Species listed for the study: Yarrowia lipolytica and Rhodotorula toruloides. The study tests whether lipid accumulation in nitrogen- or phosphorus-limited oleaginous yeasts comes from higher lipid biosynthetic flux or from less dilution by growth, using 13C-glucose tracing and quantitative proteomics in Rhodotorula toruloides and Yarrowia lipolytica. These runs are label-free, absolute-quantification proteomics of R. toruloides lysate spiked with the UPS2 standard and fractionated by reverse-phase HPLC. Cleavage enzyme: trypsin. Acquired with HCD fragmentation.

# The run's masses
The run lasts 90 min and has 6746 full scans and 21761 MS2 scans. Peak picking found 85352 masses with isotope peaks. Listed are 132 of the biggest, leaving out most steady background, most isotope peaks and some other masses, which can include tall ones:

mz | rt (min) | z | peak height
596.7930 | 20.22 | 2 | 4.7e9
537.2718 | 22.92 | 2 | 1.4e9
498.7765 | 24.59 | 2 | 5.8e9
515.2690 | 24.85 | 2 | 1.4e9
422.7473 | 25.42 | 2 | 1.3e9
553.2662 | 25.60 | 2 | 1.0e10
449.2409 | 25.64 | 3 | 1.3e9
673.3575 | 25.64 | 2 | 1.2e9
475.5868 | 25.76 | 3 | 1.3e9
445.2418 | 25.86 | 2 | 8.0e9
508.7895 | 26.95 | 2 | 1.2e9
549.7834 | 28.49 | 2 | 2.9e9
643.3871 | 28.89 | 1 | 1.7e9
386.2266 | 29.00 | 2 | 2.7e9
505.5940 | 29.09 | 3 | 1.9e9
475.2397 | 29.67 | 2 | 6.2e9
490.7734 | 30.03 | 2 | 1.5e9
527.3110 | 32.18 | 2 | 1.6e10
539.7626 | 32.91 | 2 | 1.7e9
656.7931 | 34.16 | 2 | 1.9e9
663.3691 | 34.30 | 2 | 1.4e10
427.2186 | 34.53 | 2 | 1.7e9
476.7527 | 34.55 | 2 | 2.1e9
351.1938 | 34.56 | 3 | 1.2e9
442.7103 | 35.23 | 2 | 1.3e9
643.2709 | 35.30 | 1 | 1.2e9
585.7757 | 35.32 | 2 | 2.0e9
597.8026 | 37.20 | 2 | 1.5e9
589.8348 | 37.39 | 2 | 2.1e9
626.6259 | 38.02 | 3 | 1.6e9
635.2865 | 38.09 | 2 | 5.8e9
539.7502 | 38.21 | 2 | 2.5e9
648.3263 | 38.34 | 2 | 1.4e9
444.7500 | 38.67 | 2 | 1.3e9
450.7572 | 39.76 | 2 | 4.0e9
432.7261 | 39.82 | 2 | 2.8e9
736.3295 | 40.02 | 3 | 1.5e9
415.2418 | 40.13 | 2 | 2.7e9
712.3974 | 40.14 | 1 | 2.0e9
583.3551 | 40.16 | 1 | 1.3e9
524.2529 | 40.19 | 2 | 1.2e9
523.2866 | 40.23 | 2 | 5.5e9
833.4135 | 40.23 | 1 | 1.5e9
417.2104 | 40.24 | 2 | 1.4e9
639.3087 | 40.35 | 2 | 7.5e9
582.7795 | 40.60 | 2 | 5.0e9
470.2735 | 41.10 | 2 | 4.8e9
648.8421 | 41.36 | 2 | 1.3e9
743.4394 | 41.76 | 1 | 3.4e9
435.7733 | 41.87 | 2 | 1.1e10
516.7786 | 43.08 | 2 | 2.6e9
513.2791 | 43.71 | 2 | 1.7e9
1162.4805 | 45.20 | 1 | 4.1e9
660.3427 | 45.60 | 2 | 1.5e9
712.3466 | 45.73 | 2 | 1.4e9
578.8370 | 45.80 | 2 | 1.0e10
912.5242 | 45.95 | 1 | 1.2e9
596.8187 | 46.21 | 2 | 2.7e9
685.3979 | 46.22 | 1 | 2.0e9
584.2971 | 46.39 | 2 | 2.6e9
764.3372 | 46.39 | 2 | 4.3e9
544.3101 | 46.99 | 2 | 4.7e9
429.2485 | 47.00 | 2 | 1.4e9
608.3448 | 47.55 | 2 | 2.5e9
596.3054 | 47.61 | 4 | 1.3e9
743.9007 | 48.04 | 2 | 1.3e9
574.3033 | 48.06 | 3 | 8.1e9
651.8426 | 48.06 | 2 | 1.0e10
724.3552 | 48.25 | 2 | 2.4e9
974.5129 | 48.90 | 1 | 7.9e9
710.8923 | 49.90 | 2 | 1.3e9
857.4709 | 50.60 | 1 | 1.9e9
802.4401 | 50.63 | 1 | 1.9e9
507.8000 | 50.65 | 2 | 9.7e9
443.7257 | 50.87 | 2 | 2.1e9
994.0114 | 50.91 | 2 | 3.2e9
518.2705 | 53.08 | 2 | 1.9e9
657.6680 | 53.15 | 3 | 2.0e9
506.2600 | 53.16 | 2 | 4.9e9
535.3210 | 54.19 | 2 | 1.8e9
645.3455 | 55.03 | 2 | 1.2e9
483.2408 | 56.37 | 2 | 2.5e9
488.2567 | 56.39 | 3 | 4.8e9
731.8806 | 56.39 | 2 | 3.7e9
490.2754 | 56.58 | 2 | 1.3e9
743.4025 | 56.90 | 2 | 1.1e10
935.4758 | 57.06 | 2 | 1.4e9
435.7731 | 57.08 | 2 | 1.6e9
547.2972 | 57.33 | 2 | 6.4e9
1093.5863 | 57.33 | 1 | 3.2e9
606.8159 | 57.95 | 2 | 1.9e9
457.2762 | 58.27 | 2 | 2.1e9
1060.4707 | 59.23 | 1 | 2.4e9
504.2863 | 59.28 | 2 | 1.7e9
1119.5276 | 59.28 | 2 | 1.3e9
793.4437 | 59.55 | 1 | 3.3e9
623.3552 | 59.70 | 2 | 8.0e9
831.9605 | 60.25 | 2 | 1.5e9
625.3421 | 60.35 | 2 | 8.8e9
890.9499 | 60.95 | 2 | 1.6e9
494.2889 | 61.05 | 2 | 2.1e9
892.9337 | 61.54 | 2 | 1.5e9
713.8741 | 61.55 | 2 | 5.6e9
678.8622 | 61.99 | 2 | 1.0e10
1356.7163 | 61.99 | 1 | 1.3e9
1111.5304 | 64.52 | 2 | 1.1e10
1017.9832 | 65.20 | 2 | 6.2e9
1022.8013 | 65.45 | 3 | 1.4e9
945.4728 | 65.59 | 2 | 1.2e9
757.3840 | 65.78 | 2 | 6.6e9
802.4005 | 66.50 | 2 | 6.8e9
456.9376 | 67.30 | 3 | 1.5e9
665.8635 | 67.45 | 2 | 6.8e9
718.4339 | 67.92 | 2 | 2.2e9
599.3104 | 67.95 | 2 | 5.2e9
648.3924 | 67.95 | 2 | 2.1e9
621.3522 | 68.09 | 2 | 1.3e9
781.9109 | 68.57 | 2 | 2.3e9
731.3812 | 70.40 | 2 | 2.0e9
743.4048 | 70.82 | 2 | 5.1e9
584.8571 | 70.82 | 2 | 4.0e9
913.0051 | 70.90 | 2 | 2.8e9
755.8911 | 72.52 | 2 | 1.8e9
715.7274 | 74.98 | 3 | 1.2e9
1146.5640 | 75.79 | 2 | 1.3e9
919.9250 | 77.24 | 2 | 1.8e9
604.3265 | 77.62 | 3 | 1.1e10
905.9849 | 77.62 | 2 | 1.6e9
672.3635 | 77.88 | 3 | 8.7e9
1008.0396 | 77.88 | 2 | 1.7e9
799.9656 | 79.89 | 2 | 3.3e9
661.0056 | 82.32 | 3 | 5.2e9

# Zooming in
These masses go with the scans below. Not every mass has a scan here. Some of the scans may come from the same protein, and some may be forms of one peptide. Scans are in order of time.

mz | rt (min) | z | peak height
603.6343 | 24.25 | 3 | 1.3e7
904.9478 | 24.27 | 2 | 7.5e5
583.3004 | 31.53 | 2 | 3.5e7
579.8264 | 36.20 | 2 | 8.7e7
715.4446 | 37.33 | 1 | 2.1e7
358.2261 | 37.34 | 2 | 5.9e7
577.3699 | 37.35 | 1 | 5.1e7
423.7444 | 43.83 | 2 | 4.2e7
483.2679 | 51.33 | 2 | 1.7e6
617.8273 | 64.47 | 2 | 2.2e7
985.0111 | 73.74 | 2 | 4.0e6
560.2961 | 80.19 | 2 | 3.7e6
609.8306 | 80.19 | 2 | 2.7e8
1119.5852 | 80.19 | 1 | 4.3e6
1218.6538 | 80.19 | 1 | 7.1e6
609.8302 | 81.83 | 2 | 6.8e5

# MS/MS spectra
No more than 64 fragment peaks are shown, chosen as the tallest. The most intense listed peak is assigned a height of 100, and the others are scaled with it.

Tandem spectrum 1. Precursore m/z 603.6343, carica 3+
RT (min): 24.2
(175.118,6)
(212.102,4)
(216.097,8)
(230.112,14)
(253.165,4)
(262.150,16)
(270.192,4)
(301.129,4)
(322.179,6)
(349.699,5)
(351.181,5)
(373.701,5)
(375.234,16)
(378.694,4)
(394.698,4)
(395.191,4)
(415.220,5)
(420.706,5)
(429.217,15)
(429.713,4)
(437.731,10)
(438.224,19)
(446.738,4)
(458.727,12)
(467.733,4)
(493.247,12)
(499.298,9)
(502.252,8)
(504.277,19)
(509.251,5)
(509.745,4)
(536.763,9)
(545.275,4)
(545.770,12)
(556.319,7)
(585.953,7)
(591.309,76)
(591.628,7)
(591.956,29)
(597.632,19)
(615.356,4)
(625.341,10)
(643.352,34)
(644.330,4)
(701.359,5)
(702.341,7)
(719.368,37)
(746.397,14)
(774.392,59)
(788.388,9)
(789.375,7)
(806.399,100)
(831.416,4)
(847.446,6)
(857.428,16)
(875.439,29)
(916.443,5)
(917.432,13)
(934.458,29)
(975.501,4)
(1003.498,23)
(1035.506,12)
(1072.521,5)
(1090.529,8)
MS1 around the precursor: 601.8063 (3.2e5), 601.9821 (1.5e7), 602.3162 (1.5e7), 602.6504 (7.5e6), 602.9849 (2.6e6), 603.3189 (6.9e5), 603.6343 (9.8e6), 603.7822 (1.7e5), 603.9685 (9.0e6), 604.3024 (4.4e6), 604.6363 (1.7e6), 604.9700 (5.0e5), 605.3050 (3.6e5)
Peak identities:
175.118 y1 +R
262.150 y2 +S
375.234 y3 +I
504.277 y4 +E
591.309 y5 +S
719.368 y6 +Q
806.399 y7 +S
934.458 y8 +Q
467.733 y8 2+
1035.506 y9 +T
270.192 b2 +LR
499.298 b4 +TQ
556.319 b5 +G
643.352 b6 +S
322.179 b6 2+
774.392 b7 +M
875.439 b8 +T
438.224 b8 2+
1003.498 b9 +Q
502.252 b9 2+
1090.529 b10 +S
545.770 b10 2+
701.359 y6-H2O
702.341 y6-NH3
351.181 y6-H2O 2+
788.388 y7-H2O
789.375 y7-NH3
394.698 y7-H2O 2+
395.191 y7-NH3 2+
916.443 y8-H2O
917.432 y8-NH3
458.727 y8-H2O 2+
509.251 y9-H2O 2+
509.745 y9-NH3 2+
253.165 b2-NH3
625.341 b6-H2O
378.694 b7-H2O 2+
857.428 b8-H2O
429.217 b8-H2O 2+
429.713 b8-NH3 2+
493.247 b9-H2O 2+
1072.521 b10-H2O
536.763 b10-H2O 2+
615.356 a6
746.397 a7
847.446 a8
975.501 a9
597.632 parent-H2O 3+
212.102 int TQ-H2O
216.097 int QS
230.112 int TQ
Best candidate: LRTQGSMTQSQSEISR
Confidence in the match: very strong, 99%

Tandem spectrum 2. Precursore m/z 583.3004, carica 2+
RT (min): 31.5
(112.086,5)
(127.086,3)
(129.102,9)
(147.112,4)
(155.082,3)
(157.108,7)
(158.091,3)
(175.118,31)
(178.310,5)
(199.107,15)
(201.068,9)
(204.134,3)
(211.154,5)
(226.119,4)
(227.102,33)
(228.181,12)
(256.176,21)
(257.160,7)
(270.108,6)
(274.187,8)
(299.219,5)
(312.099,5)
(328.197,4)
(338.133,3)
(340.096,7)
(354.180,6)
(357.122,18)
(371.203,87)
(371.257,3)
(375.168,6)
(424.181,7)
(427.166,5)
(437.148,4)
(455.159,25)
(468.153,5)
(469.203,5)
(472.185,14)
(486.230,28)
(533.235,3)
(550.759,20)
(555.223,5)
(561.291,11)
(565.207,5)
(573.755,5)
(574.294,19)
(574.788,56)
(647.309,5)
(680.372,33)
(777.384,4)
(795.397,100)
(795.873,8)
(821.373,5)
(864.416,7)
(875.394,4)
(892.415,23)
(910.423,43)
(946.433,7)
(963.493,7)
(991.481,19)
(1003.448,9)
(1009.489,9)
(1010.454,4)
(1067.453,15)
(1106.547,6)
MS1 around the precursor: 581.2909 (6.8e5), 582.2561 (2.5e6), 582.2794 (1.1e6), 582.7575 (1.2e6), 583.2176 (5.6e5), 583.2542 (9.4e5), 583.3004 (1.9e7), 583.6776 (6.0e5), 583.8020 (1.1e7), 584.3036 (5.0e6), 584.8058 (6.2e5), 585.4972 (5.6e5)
Peak identities:
175.118 y1 +R
274.187 y2 +V
680.372 y6
795.397 y7 +D
910.423 y8 +N(+0.98)
1009.489 y9 +V
256.176 b2 +RV
371.203 b3 +N(+0.98)
486.230 b4 +D
821.373 b7 +FST
892.415 b8 +A
991.481 b9 +V
157.108 y1-H2O
158.091 y1-NH3
257.160 y2-NH3
328.197 y3-NH3
777.384 y7-H2O
354.180 b3-NH3
469.203 b4-NH3
875.394 b8-NH3
228.181 a2
864.416 a8
963.493 a9
574.294 parent-H2O 2+
574.788 parent-NH3 2+
112.086 immonium R-NH3
Best candidate: RVN(+0.98)DFSTAVR
Confidence in the match: very strong, 99%

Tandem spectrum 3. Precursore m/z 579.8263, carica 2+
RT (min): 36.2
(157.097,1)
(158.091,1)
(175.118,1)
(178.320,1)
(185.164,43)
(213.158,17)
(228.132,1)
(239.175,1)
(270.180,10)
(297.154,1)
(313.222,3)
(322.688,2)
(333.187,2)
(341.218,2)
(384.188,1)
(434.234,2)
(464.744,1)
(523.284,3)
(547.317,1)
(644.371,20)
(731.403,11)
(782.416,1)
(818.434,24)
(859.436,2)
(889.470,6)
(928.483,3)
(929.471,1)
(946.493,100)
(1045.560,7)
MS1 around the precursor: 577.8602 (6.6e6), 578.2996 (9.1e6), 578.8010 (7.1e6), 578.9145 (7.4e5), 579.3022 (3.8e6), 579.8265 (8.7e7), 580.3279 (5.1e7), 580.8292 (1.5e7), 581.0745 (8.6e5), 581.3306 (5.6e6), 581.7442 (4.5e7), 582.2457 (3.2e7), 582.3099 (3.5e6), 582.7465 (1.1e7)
Peak identities:
175.118 y1 +R
333.187 y3 +GT
434.234 y4 +T
547.317 y5 +I
644.371 y6 +P
322.688 y6 2+
731.403 y7 +S
818.434 y8 +S
889.470 y9 +A
946.493 y10 +G
1045.560 y11 +V
523.284 y11 2+
213.158 b2 +IV
270.180 b3 +G
341.218 b4 +A
158.091 y1-NH3
928.483 y10-H2O
929.471 y10-NH3
464.744 y10-H2O 2+
185.164 a2
313.222 a4
157.097 int VG
228.132 int VGA
Best candidate: IVGASSPITGTR
Confidence in the match: very strong, 99%

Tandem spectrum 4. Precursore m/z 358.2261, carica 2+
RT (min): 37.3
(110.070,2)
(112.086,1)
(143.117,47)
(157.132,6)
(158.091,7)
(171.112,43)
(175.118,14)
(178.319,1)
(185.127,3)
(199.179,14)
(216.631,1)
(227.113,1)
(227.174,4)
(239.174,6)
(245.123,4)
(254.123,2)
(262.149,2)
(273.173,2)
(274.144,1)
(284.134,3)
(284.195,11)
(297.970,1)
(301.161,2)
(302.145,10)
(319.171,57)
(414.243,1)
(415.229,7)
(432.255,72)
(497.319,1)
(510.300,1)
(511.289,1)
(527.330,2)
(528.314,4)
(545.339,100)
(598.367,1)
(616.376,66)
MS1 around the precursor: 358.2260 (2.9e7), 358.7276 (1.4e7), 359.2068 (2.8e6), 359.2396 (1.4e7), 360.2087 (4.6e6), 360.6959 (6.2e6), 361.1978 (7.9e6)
Peak identities:
175.118 y1 +R
262.149 y2 +S
319.171 y3 +G
432.255 y4 +L
216.631 y4 2+
545.339 y5 +L
273.173 y5 2+
616.376 y6 +A
171.112 b2 +VA
284.195 b3 +L
158.091 y1-NH3
245.123 y2-NH3
301.161 y3-H2O
302.145 y3-NH3
414.243 y4-H2O
415.229 y4-NH3
527.330 y5-H2O
528.314 y5-NH3
598.367 y6-H2O
143.117 a2
157.132 int AL-CO
185.127 int AL
199.179 int LL-CO
227.174 int LL
112.086 immonium R-NH3
Best candidate: VALLGSR
Confidence in the match: strong, 95%

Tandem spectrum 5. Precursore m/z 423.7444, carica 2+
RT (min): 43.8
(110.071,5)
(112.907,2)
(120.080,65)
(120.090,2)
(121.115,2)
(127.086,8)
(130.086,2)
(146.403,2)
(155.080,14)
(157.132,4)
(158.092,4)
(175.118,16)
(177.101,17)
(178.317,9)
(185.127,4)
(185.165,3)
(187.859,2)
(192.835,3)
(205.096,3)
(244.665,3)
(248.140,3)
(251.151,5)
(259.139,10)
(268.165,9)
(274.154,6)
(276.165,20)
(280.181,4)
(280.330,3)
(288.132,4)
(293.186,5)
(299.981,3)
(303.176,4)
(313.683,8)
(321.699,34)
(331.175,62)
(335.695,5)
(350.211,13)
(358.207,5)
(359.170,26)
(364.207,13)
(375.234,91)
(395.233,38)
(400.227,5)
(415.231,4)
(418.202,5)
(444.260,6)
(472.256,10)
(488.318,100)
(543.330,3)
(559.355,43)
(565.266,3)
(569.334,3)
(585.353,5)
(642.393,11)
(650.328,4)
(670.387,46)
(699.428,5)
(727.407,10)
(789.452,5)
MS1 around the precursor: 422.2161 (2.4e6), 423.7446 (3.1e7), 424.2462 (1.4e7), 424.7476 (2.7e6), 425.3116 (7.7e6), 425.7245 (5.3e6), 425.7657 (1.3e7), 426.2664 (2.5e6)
Peak identities:
175.118 y1 +R
276.165 y2 +T
375.234 y3 +V
488.318 y4 +I
244.665 y4 2+
559.355 y5 +A
280.181 y5 2+
642.393 y6 +T(-18.01)
321.699 y6 2+
789.452 y7 +F
395.233 y7 2+
205.096 b2 +GF
288.132 b3 +T(-18.01)
359.170 b4 +A
472.256 b5 +I
158.092 y1-NH3
259.139 y2-NH3
358.207 y3-NH3
177.101 a2
331.175 a4
444.260 a5
415.231 parent-NH3 2+
127.086 int T(-18.01)A-CO
155.080 int T(-18.01)A
157.132 int AI-CO
185.127 int AI
268.165 int T(-18.01)AI
120.080 immonium F
Best candidate: GFT(-18.01)AIVTR
Confidence in the match: strong, 90%

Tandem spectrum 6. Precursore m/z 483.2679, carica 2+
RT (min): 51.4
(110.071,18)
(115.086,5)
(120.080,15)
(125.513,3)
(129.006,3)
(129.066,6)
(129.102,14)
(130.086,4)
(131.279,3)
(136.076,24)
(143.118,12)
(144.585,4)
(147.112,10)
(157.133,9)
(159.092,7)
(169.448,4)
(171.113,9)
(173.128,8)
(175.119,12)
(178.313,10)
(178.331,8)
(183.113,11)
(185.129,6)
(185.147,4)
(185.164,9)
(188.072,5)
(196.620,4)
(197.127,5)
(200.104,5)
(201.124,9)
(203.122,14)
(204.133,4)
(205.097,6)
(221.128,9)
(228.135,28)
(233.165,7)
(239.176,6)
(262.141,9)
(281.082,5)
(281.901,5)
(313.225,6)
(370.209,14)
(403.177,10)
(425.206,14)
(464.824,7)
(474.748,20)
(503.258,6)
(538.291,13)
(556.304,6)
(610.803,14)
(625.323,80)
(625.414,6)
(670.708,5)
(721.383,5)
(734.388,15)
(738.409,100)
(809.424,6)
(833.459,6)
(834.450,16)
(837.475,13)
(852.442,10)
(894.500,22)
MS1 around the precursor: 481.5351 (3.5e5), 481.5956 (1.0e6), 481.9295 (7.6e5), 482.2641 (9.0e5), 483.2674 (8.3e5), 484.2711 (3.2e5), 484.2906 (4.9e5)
Peak identities: -
Best candidate: none found

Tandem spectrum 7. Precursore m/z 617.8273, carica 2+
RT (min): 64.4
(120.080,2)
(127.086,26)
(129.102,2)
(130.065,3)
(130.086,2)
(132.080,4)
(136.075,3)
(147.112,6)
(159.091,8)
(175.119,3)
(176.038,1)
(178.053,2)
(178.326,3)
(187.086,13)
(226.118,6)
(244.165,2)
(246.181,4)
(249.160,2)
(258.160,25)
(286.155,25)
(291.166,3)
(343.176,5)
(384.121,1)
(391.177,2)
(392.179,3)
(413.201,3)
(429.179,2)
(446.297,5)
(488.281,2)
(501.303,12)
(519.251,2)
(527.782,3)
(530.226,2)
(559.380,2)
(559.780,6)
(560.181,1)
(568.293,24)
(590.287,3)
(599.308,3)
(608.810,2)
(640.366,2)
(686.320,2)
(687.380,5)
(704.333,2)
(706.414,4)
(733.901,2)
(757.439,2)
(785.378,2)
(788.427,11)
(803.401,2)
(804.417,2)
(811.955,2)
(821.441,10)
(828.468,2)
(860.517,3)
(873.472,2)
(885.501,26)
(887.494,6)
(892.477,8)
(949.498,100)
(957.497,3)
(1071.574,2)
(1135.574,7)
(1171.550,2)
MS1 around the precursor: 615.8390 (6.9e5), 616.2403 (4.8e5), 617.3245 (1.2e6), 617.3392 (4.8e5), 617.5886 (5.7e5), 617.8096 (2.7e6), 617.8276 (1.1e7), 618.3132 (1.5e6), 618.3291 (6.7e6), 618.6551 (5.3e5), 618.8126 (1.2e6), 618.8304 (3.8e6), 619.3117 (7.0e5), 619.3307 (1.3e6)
Peak identities:
147.112 y1 +K
246.181 y2 +V
446.297 y4 +SI
559.380 y5 +L
706.414 y6 +M(+15.99)
821.441 y7 +D
892.477 y8 +A
949.498 y9 +G
1135.574 y10 +W
568.293 y10 2+
286.155 b2 +VW
343.176 b3 +G
129.102 y1-H2O
130.086 y1-NH3
757.439 y7-CH4SO
804.417 y7-NH3
885.501 y9-CH4SO
1071.574 y10-CH4SO
559.780 y10-NH3 2+
258.160 a2
159.091 immonium W
Best candidate: VWGADM(+15.99)LSIVK
Confidence in the match: very strong, 99%

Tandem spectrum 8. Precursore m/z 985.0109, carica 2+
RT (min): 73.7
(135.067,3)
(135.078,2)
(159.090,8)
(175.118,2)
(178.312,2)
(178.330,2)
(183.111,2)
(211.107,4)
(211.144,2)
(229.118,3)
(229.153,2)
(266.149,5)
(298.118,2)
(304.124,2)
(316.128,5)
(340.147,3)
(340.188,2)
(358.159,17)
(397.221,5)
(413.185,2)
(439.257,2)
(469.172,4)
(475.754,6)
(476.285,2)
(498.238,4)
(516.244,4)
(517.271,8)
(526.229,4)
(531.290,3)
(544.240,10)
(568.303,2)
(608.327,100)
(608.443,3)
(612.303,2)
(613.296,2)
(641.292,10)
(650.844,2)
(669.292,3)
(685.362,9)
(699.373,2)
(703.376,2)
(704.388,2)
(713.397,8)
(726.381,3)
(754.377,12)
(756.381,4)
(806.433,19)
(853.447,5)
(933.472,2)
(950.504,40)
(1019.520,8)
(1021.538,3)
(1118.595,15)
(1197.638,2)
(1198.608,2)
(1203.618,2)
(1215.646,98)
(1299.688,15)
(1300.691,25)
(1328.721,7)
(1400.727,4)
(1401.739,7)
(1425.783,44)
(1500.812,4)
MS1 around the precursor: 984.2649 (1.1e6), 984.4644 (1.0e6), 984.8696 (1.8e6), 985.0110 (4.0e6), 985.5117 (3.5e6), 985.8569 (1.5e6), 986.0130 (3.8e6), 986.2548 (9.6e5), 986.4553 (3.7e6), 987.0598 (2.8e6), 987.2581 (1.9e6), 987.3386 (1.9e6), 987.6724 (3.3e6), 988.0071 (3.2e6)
Peak identities:
175.118 y1 +R
517.271 y5
685.362 y7 +PA
853.447 y9 +PA
950.504 y10 +P
475.754 y10 2+
1021.538 y11 +A
1118.595 y12 +P
1215.646 y13 +P
608.327 y13 2+
1328.721 y14 +L
1425.783 y15 +P
713.397 y15 2+
806.433 y16 2+ +W
229.118 b2 +EV
358.159 b3 +E
544.240 b4 +W
641.292 b5 +P
754.377 b6 +L
1019.520 b9 +PPA
933.472 y10-NH3
1197.638 y13-H2O
1198.608 y13-NH3
704.388 y15-H2O 2+
211.107 b2-H2O
340.147 b3-H2O
526.229 b4-H2O
516.244 a4
613.296 a5
726.381 a6
211.144 int PL
266.149 int PPA
298.118 int EW-H2O
316.128 int EW
397.221 int WPL
476.285 int PLPPA
531.290 int PPAPPA
159.090 immonium W
Best candidate: EVEWPLPPAPPAPAPGSTR
Confidence in the match: very strong, 99%
Probably mixed in: SSFM(+15.99)VTPGSELINATIER, charge 2, m/z 984.49; its peaks: b4 469.172, b6 669.292, y6 703.376, y12 1299.688, y13 1400.727

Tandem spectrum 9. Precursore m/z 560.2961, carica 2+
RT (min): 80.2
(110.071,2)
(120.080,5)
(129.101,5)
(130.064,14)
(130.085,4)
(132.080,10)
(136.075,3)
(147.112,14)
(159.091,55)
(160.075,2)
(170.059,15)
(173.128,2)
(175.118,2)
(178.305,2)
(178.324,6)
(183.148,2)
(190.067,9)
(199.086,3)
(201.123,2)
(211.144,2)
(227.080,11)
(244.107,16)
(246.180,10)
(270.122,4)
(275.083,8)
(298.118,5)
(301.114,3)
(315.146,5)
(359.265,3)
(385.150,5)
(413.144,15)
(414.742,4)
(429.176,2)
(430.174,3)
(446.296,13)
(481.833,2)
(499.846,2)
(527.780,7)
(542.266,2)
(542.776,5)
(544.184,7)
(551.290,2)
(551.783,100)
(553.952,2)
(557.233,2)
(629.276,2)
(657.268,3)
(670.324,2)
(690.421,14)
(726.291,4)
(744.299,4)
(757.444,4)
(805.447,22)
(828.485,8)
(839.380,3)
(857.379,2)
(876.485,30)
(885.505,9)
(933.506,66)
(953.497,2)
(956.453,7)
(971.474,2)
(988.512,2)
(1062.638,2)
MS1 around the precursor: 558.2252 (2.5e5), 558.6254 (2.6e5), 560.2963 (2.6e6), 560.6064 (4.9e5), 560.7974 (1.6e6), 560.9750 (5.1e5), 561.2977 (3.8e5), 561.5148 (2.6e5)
Against scan 7, the neutral mass is about 115.06 Da lighter. The peaks in common include that scan's y1, y2 and y4.
Peak identities:
147.112 y1 +K
246.180 y2 +V
359.265 y3 +I
446.296 y4 +S
690.421 y6 +ML
805.447 y7 +D
876.485 y8 +A
933.506 y9 +G
244.107 b2 +WG
315.146 b3 +A
430.174 b4 +D
129.101 y1-H2O
130.085 y1-NH3
551.290 parent-H2O 2+
551.783 parent-NH3 2+
173.128 int LS-CO
201.123 int LS
159.091 immonium W
Best candidate: WGADMLSIVK
Confidence in the match: very strong, 99%

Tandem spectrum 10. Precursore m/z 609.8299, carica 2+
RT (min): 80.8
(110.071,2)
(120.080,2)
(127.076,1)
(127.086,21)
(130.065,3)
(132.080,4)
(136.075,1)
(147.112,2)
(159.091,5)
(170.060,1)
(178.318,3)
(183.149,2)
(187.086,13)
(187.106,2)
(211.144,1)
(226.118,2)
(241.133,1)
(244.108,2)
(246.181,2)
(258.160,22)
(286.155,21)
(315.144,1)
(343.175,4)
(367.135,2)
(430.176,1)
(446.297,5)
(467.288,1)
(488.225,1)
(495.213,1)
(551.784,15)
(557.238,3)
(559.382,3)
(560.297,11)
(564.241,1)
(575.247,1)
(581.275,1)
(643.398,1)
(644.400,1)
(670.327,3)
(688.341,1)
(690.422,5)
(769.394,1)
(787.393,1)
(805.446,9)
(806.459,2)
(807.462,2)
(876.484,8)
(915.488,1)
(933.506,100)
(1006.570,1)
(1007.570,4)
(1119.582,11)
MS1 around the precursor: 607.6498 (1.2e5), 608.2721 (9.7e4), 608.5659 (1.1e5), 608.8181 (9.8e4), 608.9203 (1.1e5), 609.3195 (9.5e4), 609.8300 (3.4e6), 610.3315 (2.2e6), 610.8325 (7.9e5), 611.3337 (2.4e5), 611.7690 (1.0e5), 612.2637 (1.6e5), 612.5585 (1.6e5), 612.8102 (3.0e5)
Against scan 7, this peptide measures about 15.99 Da lighter. The peaks in common include that scan's b2, b3, y1, y2, y4 and y5. Shifted by that mass: that scan's y6 to 690.422, y7 to 805.446, y8 to 876.484, y9 to 933.506, y10 to 1119.582.
Peak identities:
147.112 y1 +K
246.181 y2 +V
446.297 y4 +SI
559.382 y5 +L
690.422 y6 +M
805.446 y7 +D
876.484 y8 +A
933.506 y9 +G
1119.582 y10 +W
560.297 y10 2+
286.155 b2 +VW
343.175 b3 +G
915.488 y9-H2O
551.784 y10-NH3 2+
258.160 a2
244.108 int WG
315.144 int WGA
159.091 immonium W
Best candidate: VWGADMLSIVK
Confidence in the match: very strong, 99%

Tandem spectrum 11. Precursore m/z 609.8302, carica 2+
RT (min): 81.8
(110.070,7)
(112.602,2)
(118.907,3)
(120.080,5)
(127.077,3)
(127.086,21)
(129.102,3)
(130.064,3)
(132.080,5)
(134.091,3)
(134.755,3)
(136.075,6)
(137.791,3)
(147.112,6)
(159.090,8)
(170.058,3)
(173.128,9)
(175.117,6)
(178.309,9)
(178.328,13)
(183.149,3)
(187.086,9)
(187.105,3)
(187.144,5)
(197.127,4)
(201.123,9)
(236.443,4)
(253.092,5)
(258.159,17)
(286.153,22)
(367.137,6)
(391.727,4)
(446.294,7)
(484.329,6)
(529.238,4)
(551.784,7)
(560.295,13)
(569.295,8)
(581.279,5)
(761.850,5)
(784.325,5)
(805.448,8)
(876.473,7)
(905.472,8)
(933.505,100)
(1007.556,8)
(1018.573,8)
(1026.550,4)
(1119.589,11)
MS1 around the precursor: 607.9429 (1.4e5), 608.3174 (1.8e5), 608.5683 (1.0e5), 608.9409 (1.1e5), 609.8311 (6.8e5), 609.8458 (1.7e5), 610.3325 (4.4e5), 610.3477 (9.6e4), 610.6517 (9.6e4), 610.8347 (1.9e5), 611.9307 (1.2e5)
Same precursor as scan 10. Shared peaks include scan 10's b2, y1, y4, y7, y8, y9, y10 and y10 2+.
Peak identities:
147.112 y1 +K
446.294 y4 +SIV
805.448 y7 +DML
876.473 y8 +A
933.505 y9 +G
1119.589 y10 +W
560.295 y10 2+
286.153 b2 +VW
529.238 b5 +GAD
129.102 y1-H2O
551.784 y10-NH3 2+
258.159 a2
173.128 int LS-CO
201.123 int LS
159.090 immonium W
Best candidate: VWGADMLSIVK
Confidence in the match: very strong, 99%

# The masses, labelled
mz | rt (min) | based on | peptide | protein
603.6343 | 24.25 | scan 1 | LRTQGSMTQSQSEISR | histone acetyltransferase (A0A061AX49)
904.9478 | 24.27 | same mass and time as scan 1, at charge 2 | LRTQGSMTQSQSEISR | histone acetyltransferase (A0A061AX49)
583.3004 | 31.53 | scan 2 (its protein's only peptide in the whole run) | RVN(+0.98)DFSTAVR | Cytochrome c oxidase subunit 6, mitochondrial (A0A061BFE8) (rests on one peptide)
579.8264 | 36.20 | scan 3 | IVGASSPITGTR | RHTO0S03e05490g1_1 (A0A061AS41)
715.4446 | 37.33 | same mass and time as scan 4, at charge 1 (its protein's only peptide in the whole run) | VALLGSR | Zn(2)-C6 transcription factor (A0A511K9Y9) (rests on one peptide)
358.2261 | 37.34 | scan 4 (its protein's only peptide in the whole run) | VALLGSR | Zn(2)-C6 transcription factor (A0A511K9Y9) (rests on one peptide)
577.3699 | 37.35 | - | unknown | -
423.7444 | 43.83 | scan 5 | GFT(-18.01)AIVTR | BY PROTMAP: gi|472586165|gb|EMS23693.1| transcription factor (Snd1/p100) [Rhodosporidium toruloides NP11] gi|647397749|emb|CDR40985.1| RHTO0S05e10352g1_1 [Rhodosporidium toruloides] (A0A0K3CKV6)
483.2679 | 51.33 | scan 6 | unknown | -
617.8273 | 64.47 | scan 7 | VWGADM(+15.99)LSIVK | BY PROTMAP: gi|472586165|gb|EMS23693.1| transcription factor (Snd1/p100) [Rhodosporidium toruloides NP11] gi|647397749|emb|CDR40985.1| RHTO0S05e10352g1_1 [Rhodosporidium toruloides] (A0A0K3CKV6)
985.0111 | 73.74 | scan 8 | EVEWPLPPAPPAPAPGSTR | histone acetyltransferase (A0A061AX49)
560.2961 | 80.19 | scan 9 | WGADMLSIVK | BY PROTMAP: gi|472586165|gb|EMS23693.1| transcription factor (Snd1/p100) [Rhodosporidium toruloides NP11] gi|647397749|emb|CDR40985.1| RHTO0S05e10352g1_1 [Rhodosporidium toruloides] (A0A0K3CKV6)
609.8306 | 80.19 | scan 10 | VWGADMLSIVK | BY PROTMAP: gi|472586165|gb|EMS23693.1| transcription factor (Snd1/p100) [Rhodosporidium toruloides NP11] gi|647397749|emb|CDR40985.1| RHTO0S05e10352g1_1 [Rhodosporidium toruloides] (A0A0K3CKV6)
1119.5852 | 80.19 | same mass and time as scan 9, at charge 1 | WGADMLSIVK | BY PROTMAP: gi|472586165|gb|EMS23693.1| transcription factor (Snd1/p100) [Rhodosporidium toruloides NP11] gi|647397749|emb|CDR40985.1| RHTO0S05e10352g1_1 [Rhodosporidium toruloides] (A0A0K3CKV6)
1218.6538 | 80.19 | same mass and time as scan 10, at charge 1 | VWGADMLSIVK | BY PROTMAP: gi|472586165|gb|EMS23693.1| transcription factor (Snd1/p100) [Rhodosporidium toruloides NP11] gi|647397749|emb|CDR40985.1| RHTO0S05e10352g1_1 [Rhodosporidium toruloides] (A0A0K3CKV6)
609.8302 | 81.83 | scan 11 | VWGADMLSIVK | BY PROTMAP: gi|472586165|gb|EMS23693.1| transcription factor (Snd1/p100) [Rhodosporidium toruloides NP11] gi|647397749|emb|CDR40985.1| RHTO0S05e10352g1_1 [Rhodosporidium toruloides] (A0A0K3CKV6)

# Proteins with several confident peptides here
- Scans 1 and 8: 2 peptides of histone acetyltransferase (RHTO0S_06e09978g, A0A061AX49). These scans cover residues 135-153 and 273-288 of its 570 residues.
- Scans 5, 7, 9, 10 and 11: 3 peptides of BY PROTMAP: gi|472586165|gb|EMS23693.1| transcription factor (Snd1/p100) [Rhodosporidium toruloides NP11] gi|647397749|emb|CDR40985.1| RHTO0S05e10352g1_1 [Rhodosporidium toruloides] (FGENESH: predicted gene_12.290, A0A0K3CKV6). These scans cover residues 378-396 of its 935 residues.